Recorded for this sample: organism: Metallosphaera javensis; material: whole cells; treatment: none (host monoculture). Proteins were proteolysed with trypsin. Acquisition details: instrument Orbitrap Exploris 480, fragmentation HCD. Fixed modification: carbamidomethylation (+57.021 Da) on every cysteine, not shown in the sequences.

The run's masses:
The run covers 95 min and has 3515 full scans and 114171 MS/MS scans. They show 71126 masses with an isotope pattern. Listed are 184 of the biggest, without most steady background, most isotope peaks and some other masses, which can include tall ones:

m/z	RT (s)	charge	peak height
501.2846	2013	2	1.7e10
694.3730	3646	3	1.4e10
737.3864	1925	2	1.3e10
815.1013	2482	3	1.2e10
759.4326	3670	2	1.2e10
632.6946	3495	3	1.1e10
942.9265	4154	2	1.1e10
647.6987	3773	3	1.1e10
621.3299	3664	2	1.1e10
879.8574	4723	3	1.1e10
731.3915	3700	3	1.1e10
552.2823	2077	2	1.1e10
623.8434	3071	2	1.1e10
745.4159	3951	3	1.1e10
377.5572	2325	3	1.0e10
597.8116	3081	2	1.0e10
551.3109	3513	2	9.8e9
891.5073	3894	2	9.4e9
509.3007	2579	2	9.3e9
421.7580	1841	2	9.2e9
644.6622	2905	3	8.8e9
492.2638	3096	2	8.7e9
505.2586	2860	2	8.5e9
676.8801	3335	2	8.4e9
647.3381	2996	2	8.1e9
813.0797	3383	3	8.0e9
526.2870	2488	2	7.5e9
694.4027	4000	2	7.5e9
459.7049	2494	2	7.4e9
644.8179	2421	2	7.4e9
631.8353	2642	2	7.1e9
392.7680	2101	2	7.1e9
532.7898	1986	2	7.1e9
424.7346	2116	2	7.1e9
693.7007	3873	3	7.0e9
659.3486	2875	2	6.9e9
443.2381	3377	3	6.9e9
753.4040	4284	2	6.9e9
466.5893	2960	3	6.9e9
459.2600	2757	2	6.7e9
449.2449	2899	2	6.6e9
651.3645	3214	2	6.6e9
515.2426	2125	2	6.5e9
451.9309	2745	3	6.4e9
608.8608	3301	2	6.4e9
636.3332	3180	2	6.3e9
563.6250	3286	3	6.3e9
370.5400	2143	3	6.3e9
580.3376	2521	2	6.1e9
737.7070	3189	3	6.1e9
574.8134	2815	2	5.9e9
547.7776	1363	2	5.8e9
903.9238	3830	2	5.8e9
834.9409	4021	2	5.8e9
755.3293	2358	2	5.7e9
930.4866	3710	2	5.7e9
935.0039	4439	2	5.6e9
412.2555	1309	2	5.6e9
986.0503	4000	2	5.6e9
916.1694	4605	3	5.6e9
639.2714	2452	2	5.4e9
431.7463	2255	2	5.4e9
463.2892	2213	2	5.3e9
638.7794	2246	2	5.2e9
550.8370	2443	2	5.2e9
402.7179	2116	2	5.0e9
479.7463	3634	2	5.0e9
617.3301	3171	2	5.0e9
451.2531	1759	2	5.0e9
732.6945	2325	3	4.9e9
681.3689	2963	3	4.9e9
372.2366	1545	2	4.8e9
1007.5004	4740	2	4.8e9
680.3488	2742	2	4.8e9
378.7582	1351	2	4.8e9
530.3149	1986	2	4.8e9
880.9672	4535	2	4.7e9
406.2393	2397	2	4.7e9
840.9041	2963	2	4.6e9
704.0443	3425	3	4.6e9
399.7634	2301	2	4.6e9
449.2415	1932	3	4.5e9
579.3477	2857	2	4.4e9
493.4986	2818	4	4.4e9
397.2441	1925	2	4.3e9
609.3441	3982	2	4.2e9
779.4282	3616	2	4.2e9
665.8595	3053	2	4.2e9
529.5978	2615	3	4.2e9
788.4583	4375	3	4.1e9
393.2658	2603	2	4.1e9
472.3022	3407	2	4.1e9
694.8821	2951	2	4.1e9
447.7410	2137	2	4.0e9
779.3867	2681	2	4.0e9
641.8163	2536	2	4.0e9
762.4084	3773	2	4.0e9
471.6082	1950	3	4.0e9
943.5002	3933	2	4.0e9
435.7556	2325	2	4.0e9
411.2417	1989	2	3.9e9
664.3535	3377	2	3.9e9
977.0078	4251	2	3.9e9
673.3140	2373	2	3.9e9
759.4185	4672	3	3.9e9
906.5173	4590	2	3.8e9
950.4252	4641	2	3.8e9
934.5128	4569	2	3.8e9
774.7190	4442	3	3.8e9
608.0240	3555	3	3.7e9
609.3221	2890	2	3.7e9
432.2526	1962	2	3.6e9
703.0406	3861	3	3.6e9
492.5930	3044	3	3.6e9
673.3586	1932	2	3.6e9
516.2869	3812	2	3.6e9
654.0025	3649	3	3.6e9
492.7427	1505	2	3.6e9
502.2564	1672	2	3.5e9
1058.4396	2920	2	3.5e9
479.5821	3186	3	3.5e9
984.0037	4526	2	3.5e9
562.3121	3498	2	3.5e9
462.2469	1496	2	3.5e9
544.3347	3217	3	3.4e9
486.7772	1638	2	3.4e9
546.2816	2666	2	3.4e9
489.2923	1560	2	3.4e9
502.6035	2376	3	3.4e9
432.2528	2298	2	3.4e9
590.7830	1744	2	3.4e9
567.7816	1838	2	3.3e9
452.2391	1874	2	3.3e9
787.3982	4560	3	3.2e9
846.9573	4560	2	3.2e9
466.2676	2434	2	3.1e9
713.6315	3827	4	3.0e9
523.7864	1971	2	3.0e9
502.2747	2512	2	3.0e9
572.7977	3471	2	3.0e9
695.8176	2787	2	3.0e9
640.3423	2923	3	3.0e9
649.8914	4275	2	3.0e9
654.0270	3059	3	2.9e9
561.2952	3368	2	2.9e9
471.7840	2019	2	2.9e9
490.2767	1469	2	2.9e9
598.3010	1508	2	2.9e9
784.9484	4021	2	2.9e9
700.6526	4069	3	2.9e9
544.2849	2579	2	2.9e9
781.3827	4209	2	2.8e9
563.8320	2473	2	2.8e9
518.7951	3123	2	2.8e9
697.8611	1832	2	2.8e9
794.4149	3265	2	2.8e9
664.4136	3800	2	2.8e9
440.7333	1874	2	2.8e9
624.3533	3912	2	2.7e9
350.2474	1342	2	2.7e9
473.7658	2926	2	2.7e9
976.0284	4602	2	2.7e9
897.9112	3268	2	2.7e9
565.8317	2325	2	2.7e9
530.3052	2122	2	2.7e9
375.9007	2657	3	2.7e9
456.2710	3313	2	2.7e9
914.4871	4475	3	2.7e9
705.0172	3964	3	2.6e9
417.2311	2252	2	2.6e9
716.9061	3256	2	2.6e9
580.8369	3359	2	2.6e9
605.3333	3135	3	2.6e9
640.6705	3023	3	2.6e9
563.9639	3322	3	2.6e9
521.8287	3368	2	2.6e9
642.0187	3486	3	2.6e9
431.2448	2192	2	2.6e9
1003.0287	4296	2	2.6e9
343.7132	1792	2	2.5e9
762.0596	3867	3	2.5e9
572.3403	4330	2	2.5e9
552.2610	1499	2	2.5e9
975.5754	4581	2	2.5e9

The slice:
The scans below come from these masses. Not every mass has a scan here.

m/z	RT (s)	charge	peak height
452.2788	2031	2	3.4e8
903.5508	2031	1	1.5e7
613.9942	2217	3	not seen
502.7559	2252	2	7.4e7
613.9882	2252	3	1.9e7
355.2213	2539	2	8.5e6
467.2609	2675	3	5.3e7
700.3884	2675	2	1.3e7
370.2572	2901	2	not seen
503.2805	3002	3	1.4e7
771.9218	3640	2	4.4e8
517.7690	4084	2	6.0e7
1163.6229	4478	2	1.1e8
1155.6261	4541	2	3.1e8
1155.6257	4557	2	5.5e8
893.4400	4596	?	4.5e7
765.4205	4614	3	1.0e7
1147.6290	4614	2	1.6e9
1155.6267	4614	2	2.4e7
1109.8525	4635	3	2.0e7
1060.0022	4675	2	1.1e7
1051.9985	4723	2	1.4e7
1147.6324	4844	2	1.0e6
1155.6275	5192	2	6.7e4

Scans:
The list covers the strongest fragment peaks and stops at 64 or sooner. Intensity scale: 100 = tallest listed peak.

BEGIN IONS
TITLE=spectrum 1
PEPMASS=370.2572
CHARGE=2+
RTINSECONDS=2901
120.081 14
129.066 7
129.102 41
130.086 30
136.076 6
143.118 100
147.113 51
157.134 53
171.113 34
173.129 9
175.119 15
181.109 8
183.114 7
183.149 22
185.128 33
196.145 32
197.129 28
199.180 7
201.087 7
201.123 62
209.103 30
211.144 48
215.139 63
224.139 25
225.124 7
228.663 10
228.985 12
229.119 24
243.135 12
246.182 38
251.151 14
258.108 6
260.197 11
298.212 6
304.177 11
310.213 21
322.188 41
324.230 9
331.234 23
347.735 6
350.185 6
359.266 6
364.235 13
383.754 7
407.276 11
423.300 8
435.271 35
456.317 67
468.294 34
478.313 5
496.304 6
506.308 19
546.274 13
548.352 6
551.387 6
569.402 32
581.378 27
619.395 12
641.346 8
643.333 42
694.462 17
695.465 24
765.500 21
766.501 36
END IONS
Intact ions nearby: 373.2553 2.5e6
Interpretation: GLLPLVK (prob. 85%); anything else (prob. 15%)
Matched peaks:
ion	m/z
a2	143.118
y4	456.317
y1	147.113
y1-H2O	129.102
y2	246.182
b2	171.113
y5	569.402
y1-NH3	130.086
internal PLV	310.213
y4++	228.663
internal LLP	324.230
internal LPLV	423.300
y3	359.266

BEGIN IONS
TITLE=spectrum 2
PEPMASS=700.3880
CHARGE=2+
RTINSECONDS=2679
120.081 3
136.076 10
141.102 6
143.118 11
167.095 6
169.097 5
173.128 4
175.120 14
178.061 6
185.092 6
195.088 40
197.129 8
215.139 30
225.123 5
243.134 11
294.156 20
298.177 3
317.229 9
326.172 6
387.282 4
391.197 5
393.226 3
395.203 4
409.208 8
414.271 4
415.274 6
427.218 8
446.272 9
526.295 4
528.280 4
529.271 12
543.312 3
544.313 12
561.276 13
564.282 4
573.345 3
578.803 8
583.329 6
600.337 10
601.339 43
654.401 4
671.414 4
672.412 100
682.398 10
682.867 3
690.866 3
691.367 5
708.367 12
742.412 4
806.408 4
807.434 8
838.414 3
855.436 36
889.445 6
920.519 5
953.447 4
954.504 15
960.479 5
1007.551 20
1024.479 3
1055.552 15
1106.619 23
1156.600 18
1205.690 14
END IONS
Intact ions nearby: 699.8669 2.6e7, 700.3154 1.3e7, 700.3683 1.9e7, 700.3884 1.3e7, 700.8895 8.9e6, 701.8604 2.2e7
Interpretation: GHVVSIAVLEGYR (prob. 98%)
Matched peaks:
ion	m/z
b2	195.088
y10	1106.619
b3	294.156
y9	1007.551
y1	175.120
y11	1205.690
immonium Y	136.076
y7	807.434
a2	167.095
y8	920.519
y3	395.203
b4	393.226
Probably mixed in: YDPAM(ox)EIELM(ox)R [z=2] - y4 564.282, y6 806.408, y7 953.447, y8 1024.479

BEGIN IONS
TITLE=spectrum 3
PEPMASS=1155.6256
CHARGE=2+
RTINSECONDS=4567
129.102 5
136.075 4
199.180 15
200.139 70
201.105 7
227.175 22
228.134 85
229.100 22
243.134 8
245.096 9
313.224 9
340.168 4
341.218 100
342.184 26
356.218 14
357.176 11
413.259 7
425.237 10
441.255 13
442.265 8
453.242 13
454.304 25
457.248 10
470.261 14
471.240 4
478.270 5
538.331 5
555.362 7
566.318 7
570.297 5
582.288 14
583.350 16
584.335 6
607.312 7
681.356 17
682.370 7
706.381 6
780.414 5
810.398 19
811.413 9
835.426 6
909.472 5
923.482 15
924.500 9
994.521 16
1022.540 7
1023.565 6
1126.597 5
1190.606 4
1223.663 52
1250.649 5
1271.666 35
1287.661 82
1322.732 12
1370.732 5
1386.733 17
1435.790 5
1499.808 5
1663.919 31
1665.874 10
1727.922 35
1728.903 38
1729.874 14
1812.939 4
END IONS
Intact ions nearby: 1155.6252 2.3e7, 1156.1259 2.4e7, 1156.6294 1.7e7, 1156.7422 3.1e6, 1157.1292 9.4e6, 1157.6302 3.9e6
Interpretation: NILLEPMIVPGGGAIEVELAM(ox)K (prob. 99%)
Matched peaks:
ion	m/z
b3	341.218
b2	228.134
y13	1287.661
a2	200.139
y13-CH4SO	1223.663
y17	1727.922
y17-CH4SO	1663.919
internal PMI	342.184
b4	454.304
internal PM	229.100
internal IL	227.175
y14	1386.733
b5	583.350
internal IL-CO	199.180
internal LLE	356.218
internal PMIV	441.255
y14-CH4SO	1322.732
a3	313.224
internal LE	243.134
y5	607.312
internal PM-CO	201.105
b5-NH3	566.318
y7	835.426
y6	706.381
y4	478.270
y1-H2O	129.102
y15	1499.808
y12	1190.606

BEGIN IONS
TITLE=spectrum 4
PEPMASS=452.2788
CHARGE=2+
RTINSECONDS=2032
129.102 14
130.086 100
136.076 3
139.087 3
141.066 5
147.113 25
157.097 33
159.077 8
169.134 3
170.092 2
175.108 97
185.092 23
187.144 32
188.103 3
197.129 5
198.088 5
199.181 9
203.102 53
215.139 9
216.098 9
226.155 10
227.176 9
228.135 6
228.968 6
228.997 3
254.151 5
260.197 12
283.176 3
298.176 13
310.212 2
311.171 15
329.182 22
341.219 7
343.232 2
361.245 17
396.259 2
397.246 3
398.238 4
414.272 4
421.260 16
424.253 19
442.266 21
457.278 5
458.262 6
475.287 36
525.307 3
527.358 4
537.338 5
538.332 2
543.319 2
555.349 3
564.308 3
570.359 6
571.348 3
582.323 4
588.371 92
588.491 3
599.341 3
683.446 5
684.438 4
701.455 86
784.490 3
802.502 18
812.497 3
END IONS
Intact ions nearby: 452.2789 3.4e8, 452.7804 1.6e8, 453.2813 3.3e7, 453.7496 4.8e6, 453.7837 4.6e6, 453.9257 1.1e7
Interpretation: TTILNTIK (prob. 99%)
Matched peaks:
ion	m/z
y1-NH3	130.086
a2	175.108
y5	588.371
y6	701.455
b2	203.102
y4	475.287
internal TI-CO	187.144
y1	147.113
b2-H2O	185.092
internal LNT	329.182
internal TILN	442.266
y7	802.502
y3	361.245
internal LNT-H2O	311.171
y1-H2O	129.102
b3-H2O	298.176
y2	260.197
internal TI	215.139
internal NT	216.098
internal IL	227.176
internal IL-CO	199.181
internal ILN	341.219
internal LN	228.135
y4-NH3	458.262
y5-H2O	570.359
internal NT-H2O	198.088
internal TI-H2O	197.129
y4-H2O	457.278
y6-H2O	683.446
y7-H2O	784.490
y5-NH3	571.348
internal NT-CO	188.103
b5-H2O	525.307
y3-H2O	343.232

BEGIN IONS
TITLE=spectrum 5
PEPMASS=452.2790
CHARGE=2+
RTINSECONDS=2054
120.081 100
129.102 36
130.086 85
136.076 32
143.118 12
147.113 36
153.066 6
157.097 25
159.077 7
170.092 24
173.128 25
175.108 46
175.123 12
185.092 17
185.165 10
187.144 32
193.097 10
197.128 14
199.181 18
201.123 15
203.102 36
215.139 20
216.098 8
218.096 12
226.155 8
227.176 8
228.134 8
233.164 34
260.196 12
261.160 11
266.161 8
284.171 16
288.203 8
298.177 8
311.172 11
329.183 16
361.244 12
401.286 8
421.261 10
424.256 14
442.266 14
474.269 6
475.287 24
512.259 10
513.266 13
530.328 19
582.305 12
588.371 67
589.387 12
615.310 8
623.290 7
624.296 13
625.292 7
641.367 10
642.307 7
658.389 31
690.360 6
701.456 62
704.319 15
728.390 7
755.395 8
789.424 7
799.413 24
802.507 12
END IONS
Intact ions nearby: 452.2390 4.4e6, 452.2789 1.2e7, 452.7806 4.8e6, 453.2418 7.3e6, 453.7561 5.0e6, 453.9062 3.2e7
The same precursor as scan 4 and at about the same time. The peaks in common include that scan's b2, y1, y2, y3, y4, y5, y6 and y7.
Interpretation: TTILNTIK (prob. 99%)
Matched peaks:
ion	m/z
y1-NH3	130.086
y5	588.371
y6	701.456
a2	175.108
y1	147.113
y1-H2O	129.102
b2	203.102
y4	475.287
b2-H2O	185.092
internal LNT	329.183
internal TILN	442.266
y3	361.244
y7	802.507
y2	260.196
internal LNT-H2O	311.172
b3-H2O	298.177

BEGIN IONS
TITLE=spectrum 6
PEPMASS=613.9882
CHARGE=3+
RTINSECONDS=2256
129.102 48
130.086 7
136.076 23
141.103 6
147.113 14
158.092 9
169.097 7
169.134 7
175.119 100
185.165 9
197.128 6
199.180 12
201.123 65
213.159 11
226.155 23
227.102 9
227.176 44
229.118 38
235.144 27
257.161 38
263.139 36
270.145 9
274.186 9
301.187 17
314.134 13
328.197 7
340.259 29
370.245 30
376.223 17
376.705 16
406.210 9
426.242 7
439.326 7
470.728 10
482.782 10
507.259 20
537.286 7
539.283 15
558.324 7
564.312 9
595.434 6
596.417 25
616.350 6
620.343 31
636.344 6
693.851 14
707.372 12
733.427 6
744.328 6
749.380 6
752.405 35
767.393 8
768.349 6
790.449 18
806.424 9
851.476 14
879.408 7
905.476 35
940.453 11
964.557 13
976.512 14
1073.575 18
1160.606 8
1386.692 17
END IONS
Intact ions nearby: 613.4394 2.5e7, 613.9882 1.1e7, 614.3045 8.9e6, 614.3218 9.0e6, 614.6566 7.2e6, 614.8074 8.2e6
Interpretation: VEPKPESPAN(deam)GILTCVK (prob. 99%)
Matched peaks:
ion	m/z
a2	201.123
y1-H2O	129.102
b2	229.118
y8	905.476
y5	620.343
y4	507.259
y7	790.449
y10	1073.575
y13	1386.692
internal PKPES	539.283
y9	976.512
y13++	693.851
y1	147.113
internal PES	314.134
y15++	806.424
y3	406.210
b7	767.393
y11	1160.606
y10++	537.286
y1-NH3	130.086
b7-H2O	749.380
y6	733.427

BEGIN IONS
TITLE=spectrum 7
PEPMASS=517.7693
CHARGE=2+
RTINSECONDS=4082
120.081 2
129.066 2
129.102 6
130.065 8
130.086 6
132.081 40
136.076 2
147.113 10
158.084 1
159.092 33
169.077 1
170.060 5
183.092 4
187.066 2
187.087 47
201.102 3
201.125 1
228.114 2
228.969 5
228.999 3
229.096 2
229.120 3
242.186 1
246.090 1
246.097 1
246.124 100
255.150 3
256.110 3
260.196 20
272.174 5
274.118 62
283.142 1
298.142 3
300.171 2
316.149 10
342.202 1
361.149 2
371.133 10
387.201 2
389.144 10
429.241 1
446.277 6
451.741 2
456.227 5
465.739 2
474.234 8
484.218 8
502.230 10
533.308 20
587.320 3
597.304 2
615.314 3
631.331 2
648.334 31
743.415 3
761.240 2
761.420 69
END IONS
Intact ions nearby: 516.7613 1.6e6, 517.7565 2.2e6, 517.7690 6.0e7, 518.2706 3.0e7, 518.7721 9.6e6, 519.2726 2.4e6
Interpretation: SWIDSWLK (prob. 99%)
Matched peaks:
ion	m/z
a2	246.124
y6	761.420
b2	274.118
immonium W	159.092
y5	648.334
y4	533.308
y2	260.196
internal DSW-H2O	371.133
internal IDS	316.149
b4	502.230
internal DSW	389.144
y1	147.113
a4	474.234
b4-H2O	484.218
y1-H2O	129.102
y1-NH3	130.086
y3	446.277
internal WI-CO	272.174
internal ID	229.120
internal IDS-H2O	298.142
b2-H2O	256.110
y6-H2O	743.415
y7-NH3++	465.739
internal WI	300.171
b3	387.201
y2-H2O	242.186
internal ID-CO	201.125

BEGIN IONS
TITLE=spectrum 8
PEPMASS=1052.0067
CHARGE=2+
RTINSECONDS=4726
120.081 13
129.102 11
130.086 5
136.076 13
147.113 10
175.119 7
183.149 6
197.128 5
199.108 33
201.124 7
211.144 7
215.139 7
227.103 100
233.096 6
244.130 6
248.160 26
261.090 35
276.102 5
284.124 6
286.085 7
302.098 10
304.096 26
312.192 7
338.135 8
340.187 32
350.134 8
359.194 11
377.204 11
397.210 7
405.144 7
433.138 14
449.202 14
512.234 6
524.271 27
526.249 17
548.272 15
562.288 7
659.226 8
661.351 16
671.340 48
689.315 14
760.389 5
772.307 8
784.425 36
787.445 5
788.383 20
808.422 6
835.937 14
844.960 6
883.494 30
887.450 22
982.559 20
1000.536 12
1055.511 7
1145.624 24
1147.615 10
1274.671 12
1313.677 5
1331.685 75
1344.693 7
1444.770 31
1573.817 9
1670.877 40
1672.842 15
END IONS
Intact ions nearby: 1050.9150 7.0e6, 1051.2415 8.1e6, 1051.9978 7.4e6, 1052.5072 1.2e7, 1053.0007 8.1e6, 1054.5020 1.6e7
Interpretation: GDMEPEIGEYVVIFFE(me)SK (prob. 35%); anything else (prob. 65%)
Matched peaks:
ion	m/z
internal EP	227.103
y11	1331.685
y5	671.340
y14	1670.877
y6	784.425
internal ME	261.090
internal EP-CO	199.108
internal PEI	340.187
y12	1444.770
y7	883.494
y4	524.271
b3	304.096
y9	1145.624
y8	982.559
internal PEIGE	526.249
internal PEIGEY	689.315
b4	433.138
internal GEYV	449.202
y14++	835.937
immonium Y	136.076
immonium F	120.081
y10	1274.671
y3	377.204
y3-H2O	359.194
y1-H2O	129.102
y1	147.113
y13	1573.817
internal GEY	350.134
internal PEIG	397.210
a4	405.144
b3-H2O	286.085
internal ME-CO	233.096
a3	276.102
y11-H2O	1313.677
y1-NH3	130.086

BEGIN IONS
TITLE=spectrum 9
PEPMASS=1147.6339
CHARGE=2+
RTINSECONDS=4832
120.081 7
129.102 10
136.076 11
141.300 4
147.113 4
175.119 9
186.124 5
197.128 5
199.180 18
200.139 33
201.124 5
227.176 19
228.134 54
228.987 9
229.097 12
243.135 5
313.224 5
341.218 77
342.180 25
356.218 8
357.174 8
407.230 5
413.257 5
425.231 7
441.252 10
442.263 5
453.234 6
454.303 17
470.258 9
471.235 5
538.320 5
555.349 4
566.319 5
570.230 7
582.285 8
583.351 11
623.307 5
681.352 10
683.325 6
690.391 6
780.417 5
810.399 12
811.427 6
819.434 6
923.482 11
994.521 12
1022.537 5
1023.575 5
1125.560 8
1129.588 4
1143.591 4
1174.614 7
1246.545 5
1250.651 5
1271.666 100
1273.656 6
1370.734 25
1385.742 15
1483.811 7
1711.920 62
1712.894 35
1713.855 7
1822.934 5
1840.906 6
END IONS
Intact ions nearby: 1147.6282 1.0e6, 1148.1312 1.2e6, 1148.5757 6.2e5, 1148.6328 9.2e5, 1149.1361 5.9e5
Compared with scan 3, the neutral mass is about 15.98 Da lighter. Recurring here: that scan's b2, b3, b4 and b5. Moved by the same mass: scan 3's y6 to 690.391, y7 to 819.434, y12 to 1174.614, y13 to 1271.666, y14 to 1370.734.
Interpretation: NILLEPMIVPGGGAIEVELAMK (prob. 99%)
Matched peaks:
ion	m/z
y13	1271.666
b3	341.218
y17	1711.920
b2	228.134
a2	200.139
y14	1370.734
internal IL	227.176
internal IL-CO	199.180
b4	454.303
b5	583.351
internal PMIV	441.252
y1-H2O	129.102
internal LLE	356.218
y15	1483.811
y12	1174.614
y7	819.434
b7	811.427
y6	690.391
a3	313.224
internal LE	243.135
b9	1023.575
b5-NH3	566.319
internal VP	197.128
y18-H2O	1822.934
y1	147.113
a5	555.349

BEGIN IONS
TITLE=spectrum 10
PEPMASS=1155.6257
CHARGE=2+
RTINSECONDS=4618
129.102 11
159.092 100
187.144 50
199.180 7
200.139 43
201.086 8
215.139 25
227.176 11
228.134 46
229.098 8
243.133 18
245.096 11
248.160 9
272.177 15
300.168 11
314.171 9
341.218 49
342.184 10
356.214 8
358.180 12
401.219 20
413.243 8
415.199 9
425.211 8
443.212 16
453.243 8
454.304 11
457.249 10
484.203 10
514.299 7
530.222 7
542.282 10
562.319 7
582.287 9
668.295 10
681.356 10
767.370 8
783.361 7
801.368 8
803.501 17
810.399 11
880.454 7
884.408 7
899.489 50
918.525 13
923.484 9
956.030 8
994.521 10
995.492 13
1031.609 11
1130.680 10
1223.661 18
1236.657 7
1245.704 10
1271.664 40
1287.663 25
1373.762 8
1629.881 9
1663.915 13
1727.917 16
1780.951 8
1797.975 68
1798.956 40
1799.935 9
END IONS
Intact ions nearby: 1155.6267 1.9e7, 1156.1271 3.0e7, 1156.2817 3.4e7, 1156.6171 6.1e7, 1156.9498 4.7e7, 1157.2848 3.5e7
The same precursor as scan 3. A modification may sit on another residue here, which would move the fragments between the two sites. Shared peaks include scan 3's b2, b3, b4 and y17.
Interpretation: NILLEPM(ox)IVPGGGAIEVELAMK (prob. 60%); anything else (prob. 40%)
Matched peaks:
ion	m/z
b3	341.218
b2	228.134
a2	200.139
y13	1271.664
y17	1727.917
y17-CH4SO	1663.915
internal PM(ox)I	358.180
b7-NH3	810.399
b4	454.304
y1-H2O	129.102
internal PM(ox)IV	457.249
b8-NH3	923.484
internal AIE	314.171
internal PGGGAI	453.243

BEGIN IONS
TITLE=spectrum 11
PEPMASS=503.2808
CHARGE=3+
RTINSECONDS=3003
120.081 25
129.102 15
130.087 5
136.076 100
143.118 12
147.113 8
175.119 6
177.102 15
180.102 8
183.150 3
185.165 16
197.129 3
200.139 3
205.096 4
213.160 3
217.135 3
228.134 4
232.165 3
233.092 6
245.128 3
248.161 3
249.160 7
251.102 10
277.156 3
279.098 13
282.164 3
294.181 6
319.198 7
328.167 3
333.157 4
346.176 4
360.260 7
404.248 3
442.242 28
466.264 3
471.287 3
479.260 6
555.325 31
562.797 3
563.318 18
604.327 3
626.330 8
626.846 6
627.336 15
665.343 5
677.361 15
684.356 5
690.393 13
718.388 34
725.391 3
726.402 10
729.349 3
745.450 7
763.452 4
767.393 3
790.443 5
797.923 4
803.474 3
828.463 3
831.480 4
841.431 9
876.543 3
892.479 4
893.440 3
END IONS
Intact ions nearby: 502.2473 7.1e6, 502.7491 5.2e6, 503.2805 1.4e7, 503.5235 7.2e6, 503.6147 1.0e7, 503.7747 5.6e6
Interpretation: RVADLYINPFTAK (prob. 99%)
Matched peaks:
ion	m/z
immonium Y	136.076
b6	718.388
b5	555.325
b4	442.242
b2-NH3++	120.081
y5	563.318
y1-H2O	129.102
y6	677.361
a6	690.393
y1	147.113
internal LY-CO	249.160
y3	319.198
y1-NH3	130.087
y7	790.443
internal PFT	346.176
internal IN	228.134
b7	831.480
internal PF-CO	217.135
y4	466.264
y2-H2O	200.139
a7	803.474
y5++	282.164
internal PF	245.128
internal LY	277.156
internal PFT-H2O	328.167

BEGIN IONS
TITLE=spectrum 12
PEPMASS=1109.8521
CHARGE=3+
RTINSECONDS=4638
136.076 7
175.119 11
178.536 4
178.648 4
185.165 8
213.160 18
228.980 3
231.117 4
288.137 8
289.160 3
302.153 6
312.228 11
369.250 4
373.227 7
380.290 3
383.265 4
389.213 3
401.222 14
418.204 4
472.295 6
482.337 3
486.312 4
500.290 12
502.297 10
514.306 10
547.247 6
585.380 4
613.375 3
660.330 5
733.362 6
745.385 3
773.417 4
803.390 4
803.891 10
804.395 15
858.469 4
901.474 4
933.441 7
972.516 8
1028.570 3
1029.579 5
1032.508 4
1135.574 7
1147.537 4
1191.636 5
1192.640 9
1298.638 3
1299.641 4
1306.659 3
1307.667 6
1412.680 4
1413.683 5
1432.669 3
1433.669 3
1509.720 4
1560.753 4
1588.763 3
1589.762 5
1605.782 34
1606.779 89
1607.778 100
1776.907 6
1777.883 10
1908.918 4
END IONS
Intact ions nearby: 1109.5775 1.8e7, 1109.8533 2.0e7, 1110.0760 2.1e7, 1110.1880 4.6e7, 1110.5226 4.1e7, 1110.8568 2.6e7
Interpretation: NRYEAVAEVDETIDYFNYYAQLLEENR (prob. 99%)
Matched peaks:
ion	m/z
b7	804.395
y1	175.119
y8	972.516
immonium Y	136.076
y9	1135.574
b8	933.441
b6	733.362
y4	547.247
y11 isotope	1413.683
y5	660.330
y11	1412.680
b9	1032.508
y3	418.204
y7	901.474
y10 isotope	1299.641
y6	773.417
b10	1147.537
y10	1298.638
y2	289.160

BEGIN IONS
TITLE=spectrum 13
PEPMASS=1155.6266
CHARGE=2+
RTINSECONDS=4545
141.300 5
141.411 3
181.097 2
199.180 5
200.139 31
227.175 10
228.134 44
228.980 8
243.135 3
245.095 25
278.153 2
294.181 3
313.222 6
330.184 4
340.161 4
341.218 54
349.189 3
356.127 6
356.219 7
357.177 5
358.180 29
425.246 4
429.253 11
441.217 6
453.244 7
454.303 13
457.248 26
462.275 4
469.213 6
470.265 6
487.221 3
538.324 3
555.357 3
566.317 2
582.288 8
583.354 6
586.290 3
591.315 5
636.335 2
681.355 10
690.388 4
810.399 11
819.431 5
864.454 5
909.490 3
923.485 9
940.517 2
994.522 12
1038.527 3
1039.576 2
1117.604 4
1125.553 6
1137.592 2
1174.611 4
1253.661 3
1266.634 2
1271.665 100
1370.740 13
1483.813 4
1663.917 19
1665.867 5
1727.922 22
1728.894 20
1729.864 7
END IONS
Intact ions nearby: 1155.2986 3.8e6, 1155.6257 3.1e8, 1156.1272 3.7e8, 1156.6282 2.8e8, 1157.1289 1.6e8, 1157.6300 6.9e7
The same precursor as scan 3 and at about the same time. A modification may sit on another residue here, which would move the fragments between the two sites. Shared peaks include scan 3's b2, b3, b4, b5 and y17.
Interpretation: NILLEPM(ox)IVPGGGAIEVELAMK (prob. 99%)
Matched peaks:
ion	m/z
y13	1271.665
b3	341.218
b2	228.134
a2	200.139
internal PM(ox)I	358.180
internal PM(ox)IV	457.248
internal PM(ox)	245.095
y17	1727.922
y17-CH4SO	1663.917
y14	1370.740
b4	454.303
b7-NH3	810.399
internal IL	227.175
b8-NH3	923.485
internal LLE	356.219
internal PGGGAI	453.244
b5	583.354
a3	313.222
y17++	864.454
y7	819.431
internal IL-CO	199.180
y5	591.315
y4	462.275
y12	1174.611
internal PGGGA	340.161
y15	1483.813
y6	690.388
y11	1117.604
y13-H2O	1253.661
y3	349.189
internal LE	243.135
internal LEPM(ox)	487.221
b5-NH3	566.317
b8	940.517
y13++	636.335
y2	278.153
b9	1039.576

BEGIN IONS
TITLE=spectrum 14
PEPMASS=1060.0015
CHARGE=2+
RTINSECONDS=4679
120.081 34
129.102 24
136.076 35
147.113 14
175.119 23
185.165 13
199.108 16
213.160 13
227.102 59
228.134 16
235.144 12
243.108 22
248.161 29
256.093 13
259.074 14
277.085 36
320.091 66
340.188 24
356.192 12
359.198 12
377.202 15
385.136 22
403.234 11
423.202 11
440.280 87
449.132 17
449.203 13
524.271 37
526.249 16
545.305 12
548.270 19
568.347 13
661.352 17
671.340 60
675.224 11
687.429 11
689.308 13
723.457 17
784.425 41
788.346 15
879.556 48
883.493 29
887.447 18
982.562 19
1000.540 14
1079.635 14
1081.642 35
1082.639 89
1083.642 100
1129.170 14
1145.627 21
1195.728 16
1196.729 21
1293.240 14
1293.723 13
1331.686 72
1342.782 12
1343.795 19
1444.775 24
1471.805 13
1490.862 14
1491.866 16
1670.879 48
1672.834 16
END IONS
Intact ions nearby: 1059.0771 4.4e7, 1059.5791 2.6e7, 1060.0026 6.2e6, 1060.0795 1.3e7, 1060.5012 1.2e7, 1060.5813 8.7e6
Interpretation: GDM(ox)EPEIGEYVVIFFE(me)SK (prob. 45%); GDM(ox)EPEIGEYVVIFFESK(me) (prob. 10%); anything else (prob. 45%)
The peaks do not settle the modification site.
Matched peaks for the first candidate:
ion	m/z
y11	1331.686
b3	320.091
y5	671.340
y14	1670.879
y6	784.425
y4	524.271
immonium Y	136.076
immonium F	120.081
y7	883.493
internal PEI	340.188
y12	1444.775
y1-H2O	129.102
b4-CH4SO	385.136
y9	1145.627
y8	982.562
b4	449.132
internal PEIGE	526.249
y3	377.202
y1	147.113
internal GEYV	449.203
b3-CH4SO	256.093
b6	675.224

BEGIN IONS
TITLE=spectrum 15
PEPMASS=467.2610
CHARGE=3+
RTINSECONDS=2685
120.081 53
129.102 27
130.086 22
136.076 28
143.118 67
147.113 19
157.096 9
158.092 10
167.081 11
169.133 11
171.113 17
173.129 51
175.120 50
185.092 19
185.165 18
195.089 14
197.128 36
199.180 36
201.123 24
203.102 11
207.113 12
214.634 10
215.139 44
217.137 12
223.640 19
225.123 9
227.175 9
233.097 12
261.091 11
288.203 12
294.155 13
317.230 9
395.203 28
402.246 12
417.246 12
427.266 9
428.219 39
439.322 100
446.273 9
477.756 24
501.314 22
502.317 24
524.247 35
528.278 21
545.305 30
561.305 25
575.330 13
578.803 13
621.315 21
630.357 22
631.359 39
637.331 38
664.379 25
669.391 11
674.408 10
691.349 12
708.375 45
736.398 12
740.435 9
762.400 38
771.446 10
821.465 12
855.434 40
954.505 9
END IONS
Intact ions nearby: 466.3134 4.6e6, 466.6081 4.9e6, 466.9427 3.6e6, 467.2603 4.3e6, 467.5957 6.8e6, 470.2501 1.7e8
Same neutral mass as scan 2, in a different charge state and at about the same time. Shared peaks include that scan's b2, b3, y1 and y3.
Interpretation: GHVVSIAVLEGYR (prob. 99%)
Matched peaks:
ion	m/z
y1	175.120
y5	637.331
y4	524.247
y10-NH3++	545.305
immonium Y	136.076
y3	395.203
b7	664.379
b2	195.089
b3	294.155
b6-H2O	575.330
y6	736.398
y1-NH3	158.092

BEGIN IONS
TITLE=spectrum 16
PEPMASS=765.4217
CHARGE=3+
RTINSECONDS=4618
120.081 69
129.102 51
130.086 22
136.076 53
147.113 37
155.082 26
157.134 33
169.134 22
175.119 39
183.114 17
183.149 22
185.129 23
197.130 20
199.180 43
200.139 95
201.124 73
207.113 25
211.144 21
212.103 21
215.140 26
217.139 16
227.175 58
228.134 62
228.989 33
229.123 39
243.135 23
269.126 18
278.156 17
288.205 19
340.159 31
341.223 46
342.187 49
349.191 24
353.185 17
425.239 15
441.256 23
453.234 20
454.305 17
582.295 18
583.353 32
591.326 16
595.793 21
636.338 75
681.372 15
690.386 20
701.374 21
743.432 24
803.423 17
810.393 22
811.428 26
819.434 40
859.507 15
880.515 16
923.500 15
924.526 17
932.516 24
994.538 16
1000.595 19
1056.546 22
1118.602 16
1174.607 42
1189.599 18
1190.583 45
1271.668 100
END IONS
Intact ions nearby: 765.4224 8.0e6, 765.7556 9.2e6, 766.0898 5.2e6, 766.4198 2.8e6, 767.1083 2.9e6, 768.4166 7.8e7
Same neutral mass as scan 9, at another charge, but 4 min earlier. The peaks in common include that scan's b4, b5, b7, y1, y6, y7, y12 and y13.
Interpretation: NILLEPMIVPGGGAIEVELAMK (prob. 99%)
Matched peaks:
ion	m/z
y13	1271.668
a2	200.139
y13++	636.338
b2	228.134
y1-H2O	129.102
internal PMI	342.187
b3	341.223
y12	1174.607
y7	819.434
y1	147.113
b5	583.353
b7	811.428
y8	932.516
y3	349.191
internal PMIV	441.256
y1-NH3	130.086
internal PGG	212.103
y6	690.386
internal PGGG	269.126
b8	924.526
y2	278.156
b4	454.305
y5	591.326

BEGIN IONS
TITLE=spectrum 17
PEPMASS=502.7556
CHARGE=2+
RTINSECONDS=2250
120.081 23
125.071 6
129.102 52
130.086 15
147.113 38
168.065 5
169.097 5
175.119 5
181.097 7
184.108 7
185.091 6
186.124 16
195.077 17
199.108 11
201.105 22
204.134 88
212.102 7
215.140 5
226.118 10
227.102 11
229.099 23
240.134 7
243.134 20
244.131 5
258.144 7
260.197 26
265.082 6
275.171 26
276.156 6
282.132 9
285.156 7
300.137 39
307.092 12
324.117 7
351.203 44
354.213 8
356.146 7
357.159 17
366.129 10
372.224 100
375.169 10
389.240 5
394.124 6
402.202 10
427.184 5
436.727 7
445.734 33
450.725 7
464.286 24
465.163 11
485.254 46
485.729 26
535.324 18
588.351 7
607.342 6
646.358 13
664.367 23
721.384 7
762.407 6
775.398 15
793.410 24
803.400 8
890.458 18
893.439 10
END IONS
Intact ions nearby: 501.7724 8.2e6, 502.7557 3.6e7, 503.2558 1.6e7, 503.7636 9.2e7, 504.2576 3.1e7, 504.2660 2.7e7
Interpretation: NPEEALFGK (prob. 99%)
Matched peaks:
ion	m/z
y2	204.134
y1-H2O	129.102
y3	351.203
y1	147.113
y8++	445.734
y4	464.286
y7	793.410
immonium F	120.081
y6	664.367
y8	890.458
y5	535.324
b2-NH3	195.077
y2-H2O	186.124
y7-H2O	775.398
y1-NH3	130.086
y6-H2O	646.358
b3-NH3	324.117
b2	212.102
y8-H2O++	436.727
a2	184.108
internal PEE	356.146
internal PEEA	427.184

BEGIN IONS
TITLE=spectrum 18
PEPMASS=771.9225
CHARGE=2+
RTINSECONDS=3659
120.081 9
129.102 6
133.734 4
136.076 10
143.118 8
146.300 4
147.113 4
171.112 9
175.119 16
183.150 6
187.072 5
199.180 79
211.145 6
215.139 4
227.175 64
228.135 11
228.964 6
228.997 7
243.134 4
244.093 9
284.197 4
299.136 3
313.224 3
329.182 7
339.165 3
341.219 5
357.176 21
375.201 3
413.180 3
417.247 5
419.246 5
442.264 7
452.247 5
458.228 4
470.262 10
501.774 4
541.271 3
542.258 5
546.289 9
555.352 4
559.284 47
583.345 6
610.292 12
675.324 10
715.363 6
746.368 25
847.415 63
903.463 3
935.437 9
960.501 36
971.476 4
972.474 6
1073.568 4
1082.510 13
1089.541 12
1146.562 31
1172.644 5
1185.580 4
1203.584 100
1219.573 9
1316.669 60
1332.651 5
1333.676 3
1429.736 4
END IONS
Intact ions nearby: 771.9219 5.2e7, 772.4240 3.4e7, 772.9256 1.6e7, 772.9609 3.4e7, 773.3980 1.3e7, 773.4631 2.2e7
Interpretation: LLLGGEITAEELER (prob. 99%)
Matched peaks:
ion	m/z
y11	1203.584
a2	199.180
b2	227.175
y7	847.415
y12	1316.669
y8	960.501
y10	1146.562
y6	746.368
internal LGGE	357.176
y1	175.119
y9	1089.541
internal LGG	228.135
y5	675.324
internal LG	171.112
internal GGE	244.093
y4	546.289
internal LG-CO	143.118
b6	583.345
y3	417.247
internal LLGG	341.219
internal GE	187.072
internal LLG	284.197
y11-H2O	1185.580
internal IT	215.139
internal EI	243.134
a6	555.352

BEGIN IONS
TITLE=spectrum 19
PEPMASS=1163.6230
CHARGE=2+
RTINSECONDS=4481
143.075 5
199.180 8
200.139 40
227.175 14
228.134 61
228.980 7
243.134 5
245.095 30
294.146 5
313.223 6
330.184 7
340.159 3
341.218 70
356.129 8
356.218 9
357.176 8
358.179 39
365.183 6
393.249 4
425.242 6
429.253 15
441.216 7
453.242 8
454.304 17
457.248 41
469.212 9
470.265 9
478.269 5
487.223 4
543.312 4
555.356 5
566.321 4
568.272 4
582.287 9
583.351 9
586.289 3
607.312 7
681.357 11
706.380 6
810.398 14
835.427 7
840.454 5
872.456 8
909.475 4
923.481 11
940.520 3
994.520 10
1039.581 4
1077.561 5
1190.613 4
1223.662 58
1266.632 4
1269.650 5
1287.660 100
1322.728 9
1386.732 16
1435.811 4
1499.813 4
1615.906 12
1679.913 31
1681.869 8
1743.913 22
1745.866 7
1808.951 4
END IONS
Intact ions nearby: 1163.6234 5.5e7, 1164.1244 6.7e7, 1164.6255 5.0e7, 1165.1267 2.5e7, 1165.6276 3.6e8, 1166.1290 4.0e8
Against scan 13, this peptide measures about 15.99 Da heavier. Recurring here: that scan's b2, b3, b4, b5, b8 and b9. Moved by the same mass: scan 13's y2 to 294.146, y3 to 365.183, y4 to 478.269, y5 to 607.312, y6 to 706.380.
Interpretation: NILLEPM(ox)IVPGGGAIEVELAM(ox)K (prob. 99%)
Matched peaks:
ion	m/z
y13	1287.660
b3	341.218
b2	228.134
y13-CH4SO	1223.662
internal PM(ox)IV	457.248
a2	200.139
internal PM(ox)I	358.179
y17-CH4SO	1679.913
internal PM(ox)	245.095
y17	1743.913
b4	454.304
y14	1386.732
internal IL	227.175
b7-NH3	810.398
b8-NH3	923.481
b5	583.351
y14-CH4SO	1322.728
internal LLE	356.218
internal IL-CO	199.180
y17++	872.456
y5	607.312
y7	835.427
a3	313.223
y6	706.380
y3	365.183
y2	294.146
y13-H2O	1269.650
y17-CH4SO++	840.454
y4	478.269
internal LE	243.134
b9	1039.581
y15	1499.813
y12	1190.613
internal LEPM(ox)	487.223
y5-CH4SO	543.312
b5-NH3	566.321
y15-CH4SO	1435.811
y18-CH4SO	1808.951
b8	940.520
internal PGGGA	340.159

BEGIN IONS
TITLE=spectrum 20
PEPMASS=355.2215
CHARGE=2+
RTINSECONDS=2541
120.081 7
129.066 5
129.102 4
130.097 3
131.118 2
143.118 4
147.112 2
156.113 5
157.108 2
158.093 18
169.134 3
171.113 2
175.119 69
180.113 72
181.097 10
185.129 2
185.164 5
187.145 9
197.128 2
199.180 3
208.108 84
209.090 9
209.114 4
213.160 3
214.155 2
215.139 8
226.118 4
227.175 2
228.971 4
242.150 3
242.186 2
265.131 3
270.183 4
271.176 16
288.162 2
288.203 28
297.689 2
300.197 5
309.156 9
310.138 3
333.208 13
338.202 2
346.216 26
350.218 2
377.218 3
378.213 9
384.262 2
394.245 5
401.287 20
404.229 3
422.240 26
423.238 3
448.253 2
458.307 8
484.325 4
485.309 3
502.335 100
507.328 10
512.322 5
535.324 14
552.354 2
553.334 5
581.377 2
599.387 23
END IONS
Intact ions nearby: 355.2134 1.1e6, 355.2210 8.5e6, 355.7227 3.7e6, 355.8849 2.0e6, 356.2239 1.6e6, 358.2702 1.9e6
Interpretation: no peptide assigned

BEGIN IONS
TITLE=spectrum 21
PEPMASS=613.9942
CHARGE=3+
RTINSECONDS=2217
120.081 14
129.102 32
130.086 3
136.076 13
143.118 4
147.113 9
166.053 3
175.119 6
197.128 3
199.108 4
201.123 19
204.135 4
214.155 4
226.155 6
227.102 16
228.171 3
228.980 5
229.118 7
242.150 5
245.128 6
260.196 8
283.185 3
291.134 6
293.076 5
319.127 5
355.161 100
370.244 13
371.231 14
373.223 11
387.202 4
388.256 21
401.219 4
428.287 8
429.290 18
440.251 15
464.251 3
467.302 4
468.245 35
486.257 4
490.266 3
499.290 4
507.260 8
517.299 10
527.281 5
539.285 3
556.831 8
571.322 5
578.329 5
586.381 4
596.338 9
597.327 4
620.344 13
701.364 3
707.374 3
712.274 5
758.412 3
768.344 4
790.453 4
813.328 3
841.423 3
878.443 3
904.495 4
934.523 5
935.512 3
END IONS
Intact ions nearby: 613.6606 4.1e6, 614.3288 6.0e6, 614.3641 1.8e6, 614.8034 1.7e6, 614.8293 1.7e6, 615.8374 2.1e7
Interpretation: VEPKPESPANGILTCVK selected as M+1 (prob. 85%); anything else (prob. 15%)
Matched peaks:
ion	m/z
b9++	468.245
y1-H2O	129.102
a2	201.123
y5	620.344
y1	147.113
y4	507.260
b2	229.118
y4-H2O++	245.128
y7	790.453
y8	904.495
y1-NH3	130.086
y2-H2O	228.171

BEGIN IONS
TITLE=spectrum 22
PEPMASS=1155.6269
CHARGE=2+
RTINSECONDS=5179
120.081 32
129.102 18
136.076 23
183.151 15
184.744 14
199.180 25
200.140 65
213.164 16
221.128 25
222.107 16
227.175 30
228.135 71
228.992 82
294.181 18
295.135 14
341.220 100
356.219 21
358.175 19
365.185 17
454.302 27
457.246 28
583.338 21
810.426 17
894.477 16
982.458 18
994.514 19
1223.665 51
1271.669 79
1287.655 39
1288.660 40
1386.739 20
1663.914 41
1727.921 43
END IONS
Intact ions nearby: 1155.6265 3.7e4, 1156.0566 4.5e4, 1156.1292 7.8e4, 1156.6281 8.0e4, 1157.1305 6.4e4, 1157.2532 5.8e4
The same precursor as scan 13, but 11 min later. A modification may sit on another residue here, which would move the fragments between the two sites. The peaks in common include that scan's b2, b3, b4 and y17.
Interpretation: NILLEPMIVPGGGAIEVELAM(ox)K (prob. 90%)
Matched peaks:
ion	m/z
b3	341.220
b2	228.135
a2	200.140
y13-CH4SO	1223.665
y17	1727.921
y17-CH4SO	1663.914
y13 isotope	1288.660
y13	1287.655
b4	454.302
internal LLE	356.219
b5	583.338
y14	1386.739
y1-H2O	129.102
y3	365.185

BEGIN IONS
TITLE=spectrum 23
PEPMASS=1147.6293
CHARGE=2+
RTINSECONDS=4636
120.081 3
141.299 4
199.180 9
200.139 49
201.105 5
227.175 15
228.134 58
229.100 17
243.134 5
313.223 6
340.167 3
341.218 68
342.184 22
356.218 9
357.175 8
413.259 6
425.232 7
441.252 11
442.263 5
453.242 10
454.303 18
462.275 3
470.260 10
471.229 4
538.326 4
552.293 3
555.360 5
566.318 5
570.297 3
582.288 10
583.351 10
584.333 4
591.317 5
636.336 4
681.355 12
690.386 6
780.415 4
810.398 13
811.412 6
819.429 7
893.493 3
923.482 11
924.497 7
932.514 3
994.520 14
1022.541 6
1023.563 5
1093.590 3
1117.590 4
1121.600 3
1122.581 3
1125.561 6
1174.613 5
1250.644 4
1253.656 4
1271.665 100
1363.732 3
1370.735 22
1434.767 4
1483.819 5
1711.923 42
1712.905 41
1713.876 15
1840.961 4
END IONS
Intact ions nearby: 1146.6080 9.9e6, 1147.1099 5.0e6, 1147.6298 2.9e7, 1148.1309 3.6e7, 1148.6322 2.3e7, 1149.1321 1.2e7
Same neutral mass as scan 16, at another charge and at about the same time. The peaks in common include that scan's b5, y5, y6, y7, y8, y12, y13 and y13++.
Interpretation: NILLEPMIVPGGGAIEVELAMK (prob. 99%)
Matched peaks:
ion	m/z
y13	1271.665
b3	341.218
b2	228.134
a2	200.139
y17	1711.923
y14	1370.735
internal PMI	342.184
b4	454.303
internal PM	229.100
internal IL	227.175
internal PMIV	441.252
b5	583.351
internal LLE	356.218
internal IL-CO	199.180
y7	819.429
a3	313.223
y6	690.386
y15	1483.819
y5	591.317
internal PM-CO	201.105
y12	1174.613
internal LE	243.134
b5-NH3	566.318
y18	1840.961
y11	1117.590
y13++	636.336
internal LEPM	471.229
y13-H2O	1253.656
y8	932.514
y4	462.275

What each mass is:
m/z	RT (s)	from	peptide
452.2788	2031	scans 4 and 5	TTILNTIK
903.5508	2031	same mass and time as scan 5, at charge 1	TTILNTIK
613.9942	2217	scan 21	VEPKPESPANGILTCVK selected as M+1
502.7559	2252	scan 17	NPEEALFGK
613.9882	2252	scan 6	VEPKPESPAN(deam)GILTCVK
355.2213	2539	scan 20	unknown
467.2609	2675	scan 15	GHVVSIAVLEGYR
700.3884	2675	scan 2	GHVVSIAVLEGYR
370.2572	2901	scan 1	GLLPLVK
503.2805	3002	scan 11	RVADLYINPFTAK
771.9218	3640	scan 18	LLLGGEITAEELER
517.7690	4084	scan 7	SWIDSWLK
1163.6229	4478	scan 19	NILLEPM(ox)IVPGGGAIEVELAM(ox)K
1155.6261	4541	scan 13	NILLEPM(ox)IVPGGGAIEVELAMK
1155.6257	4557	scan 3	NILLEPMIVPGGGAIEVELAM(ox)K
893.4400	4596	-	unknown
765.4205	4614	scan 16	NILLEPMIVPGGGAIEVELAMK
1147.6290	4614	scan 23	NILLEPMIVPGGGAIEVELAMK
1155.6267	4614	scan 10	NILLEPM(ox)IVPGGGAIEVELAMK (uncertain)
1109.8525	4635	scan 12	NRYEAVAEVDETIDYFNYYAQLLEENR
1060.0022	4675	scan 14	GDM(ox)EPEIGEYVVIFFE(me)SK (only a guess)
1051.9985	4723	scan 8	GDMEPEIGEYVVIFFE(me)SK (only a guess)
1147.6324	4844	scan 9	NILLEPMIVPGGGAIEVELAMK
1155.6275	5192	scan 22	NILLEPMIVPGGGAIEVELAM(ox)K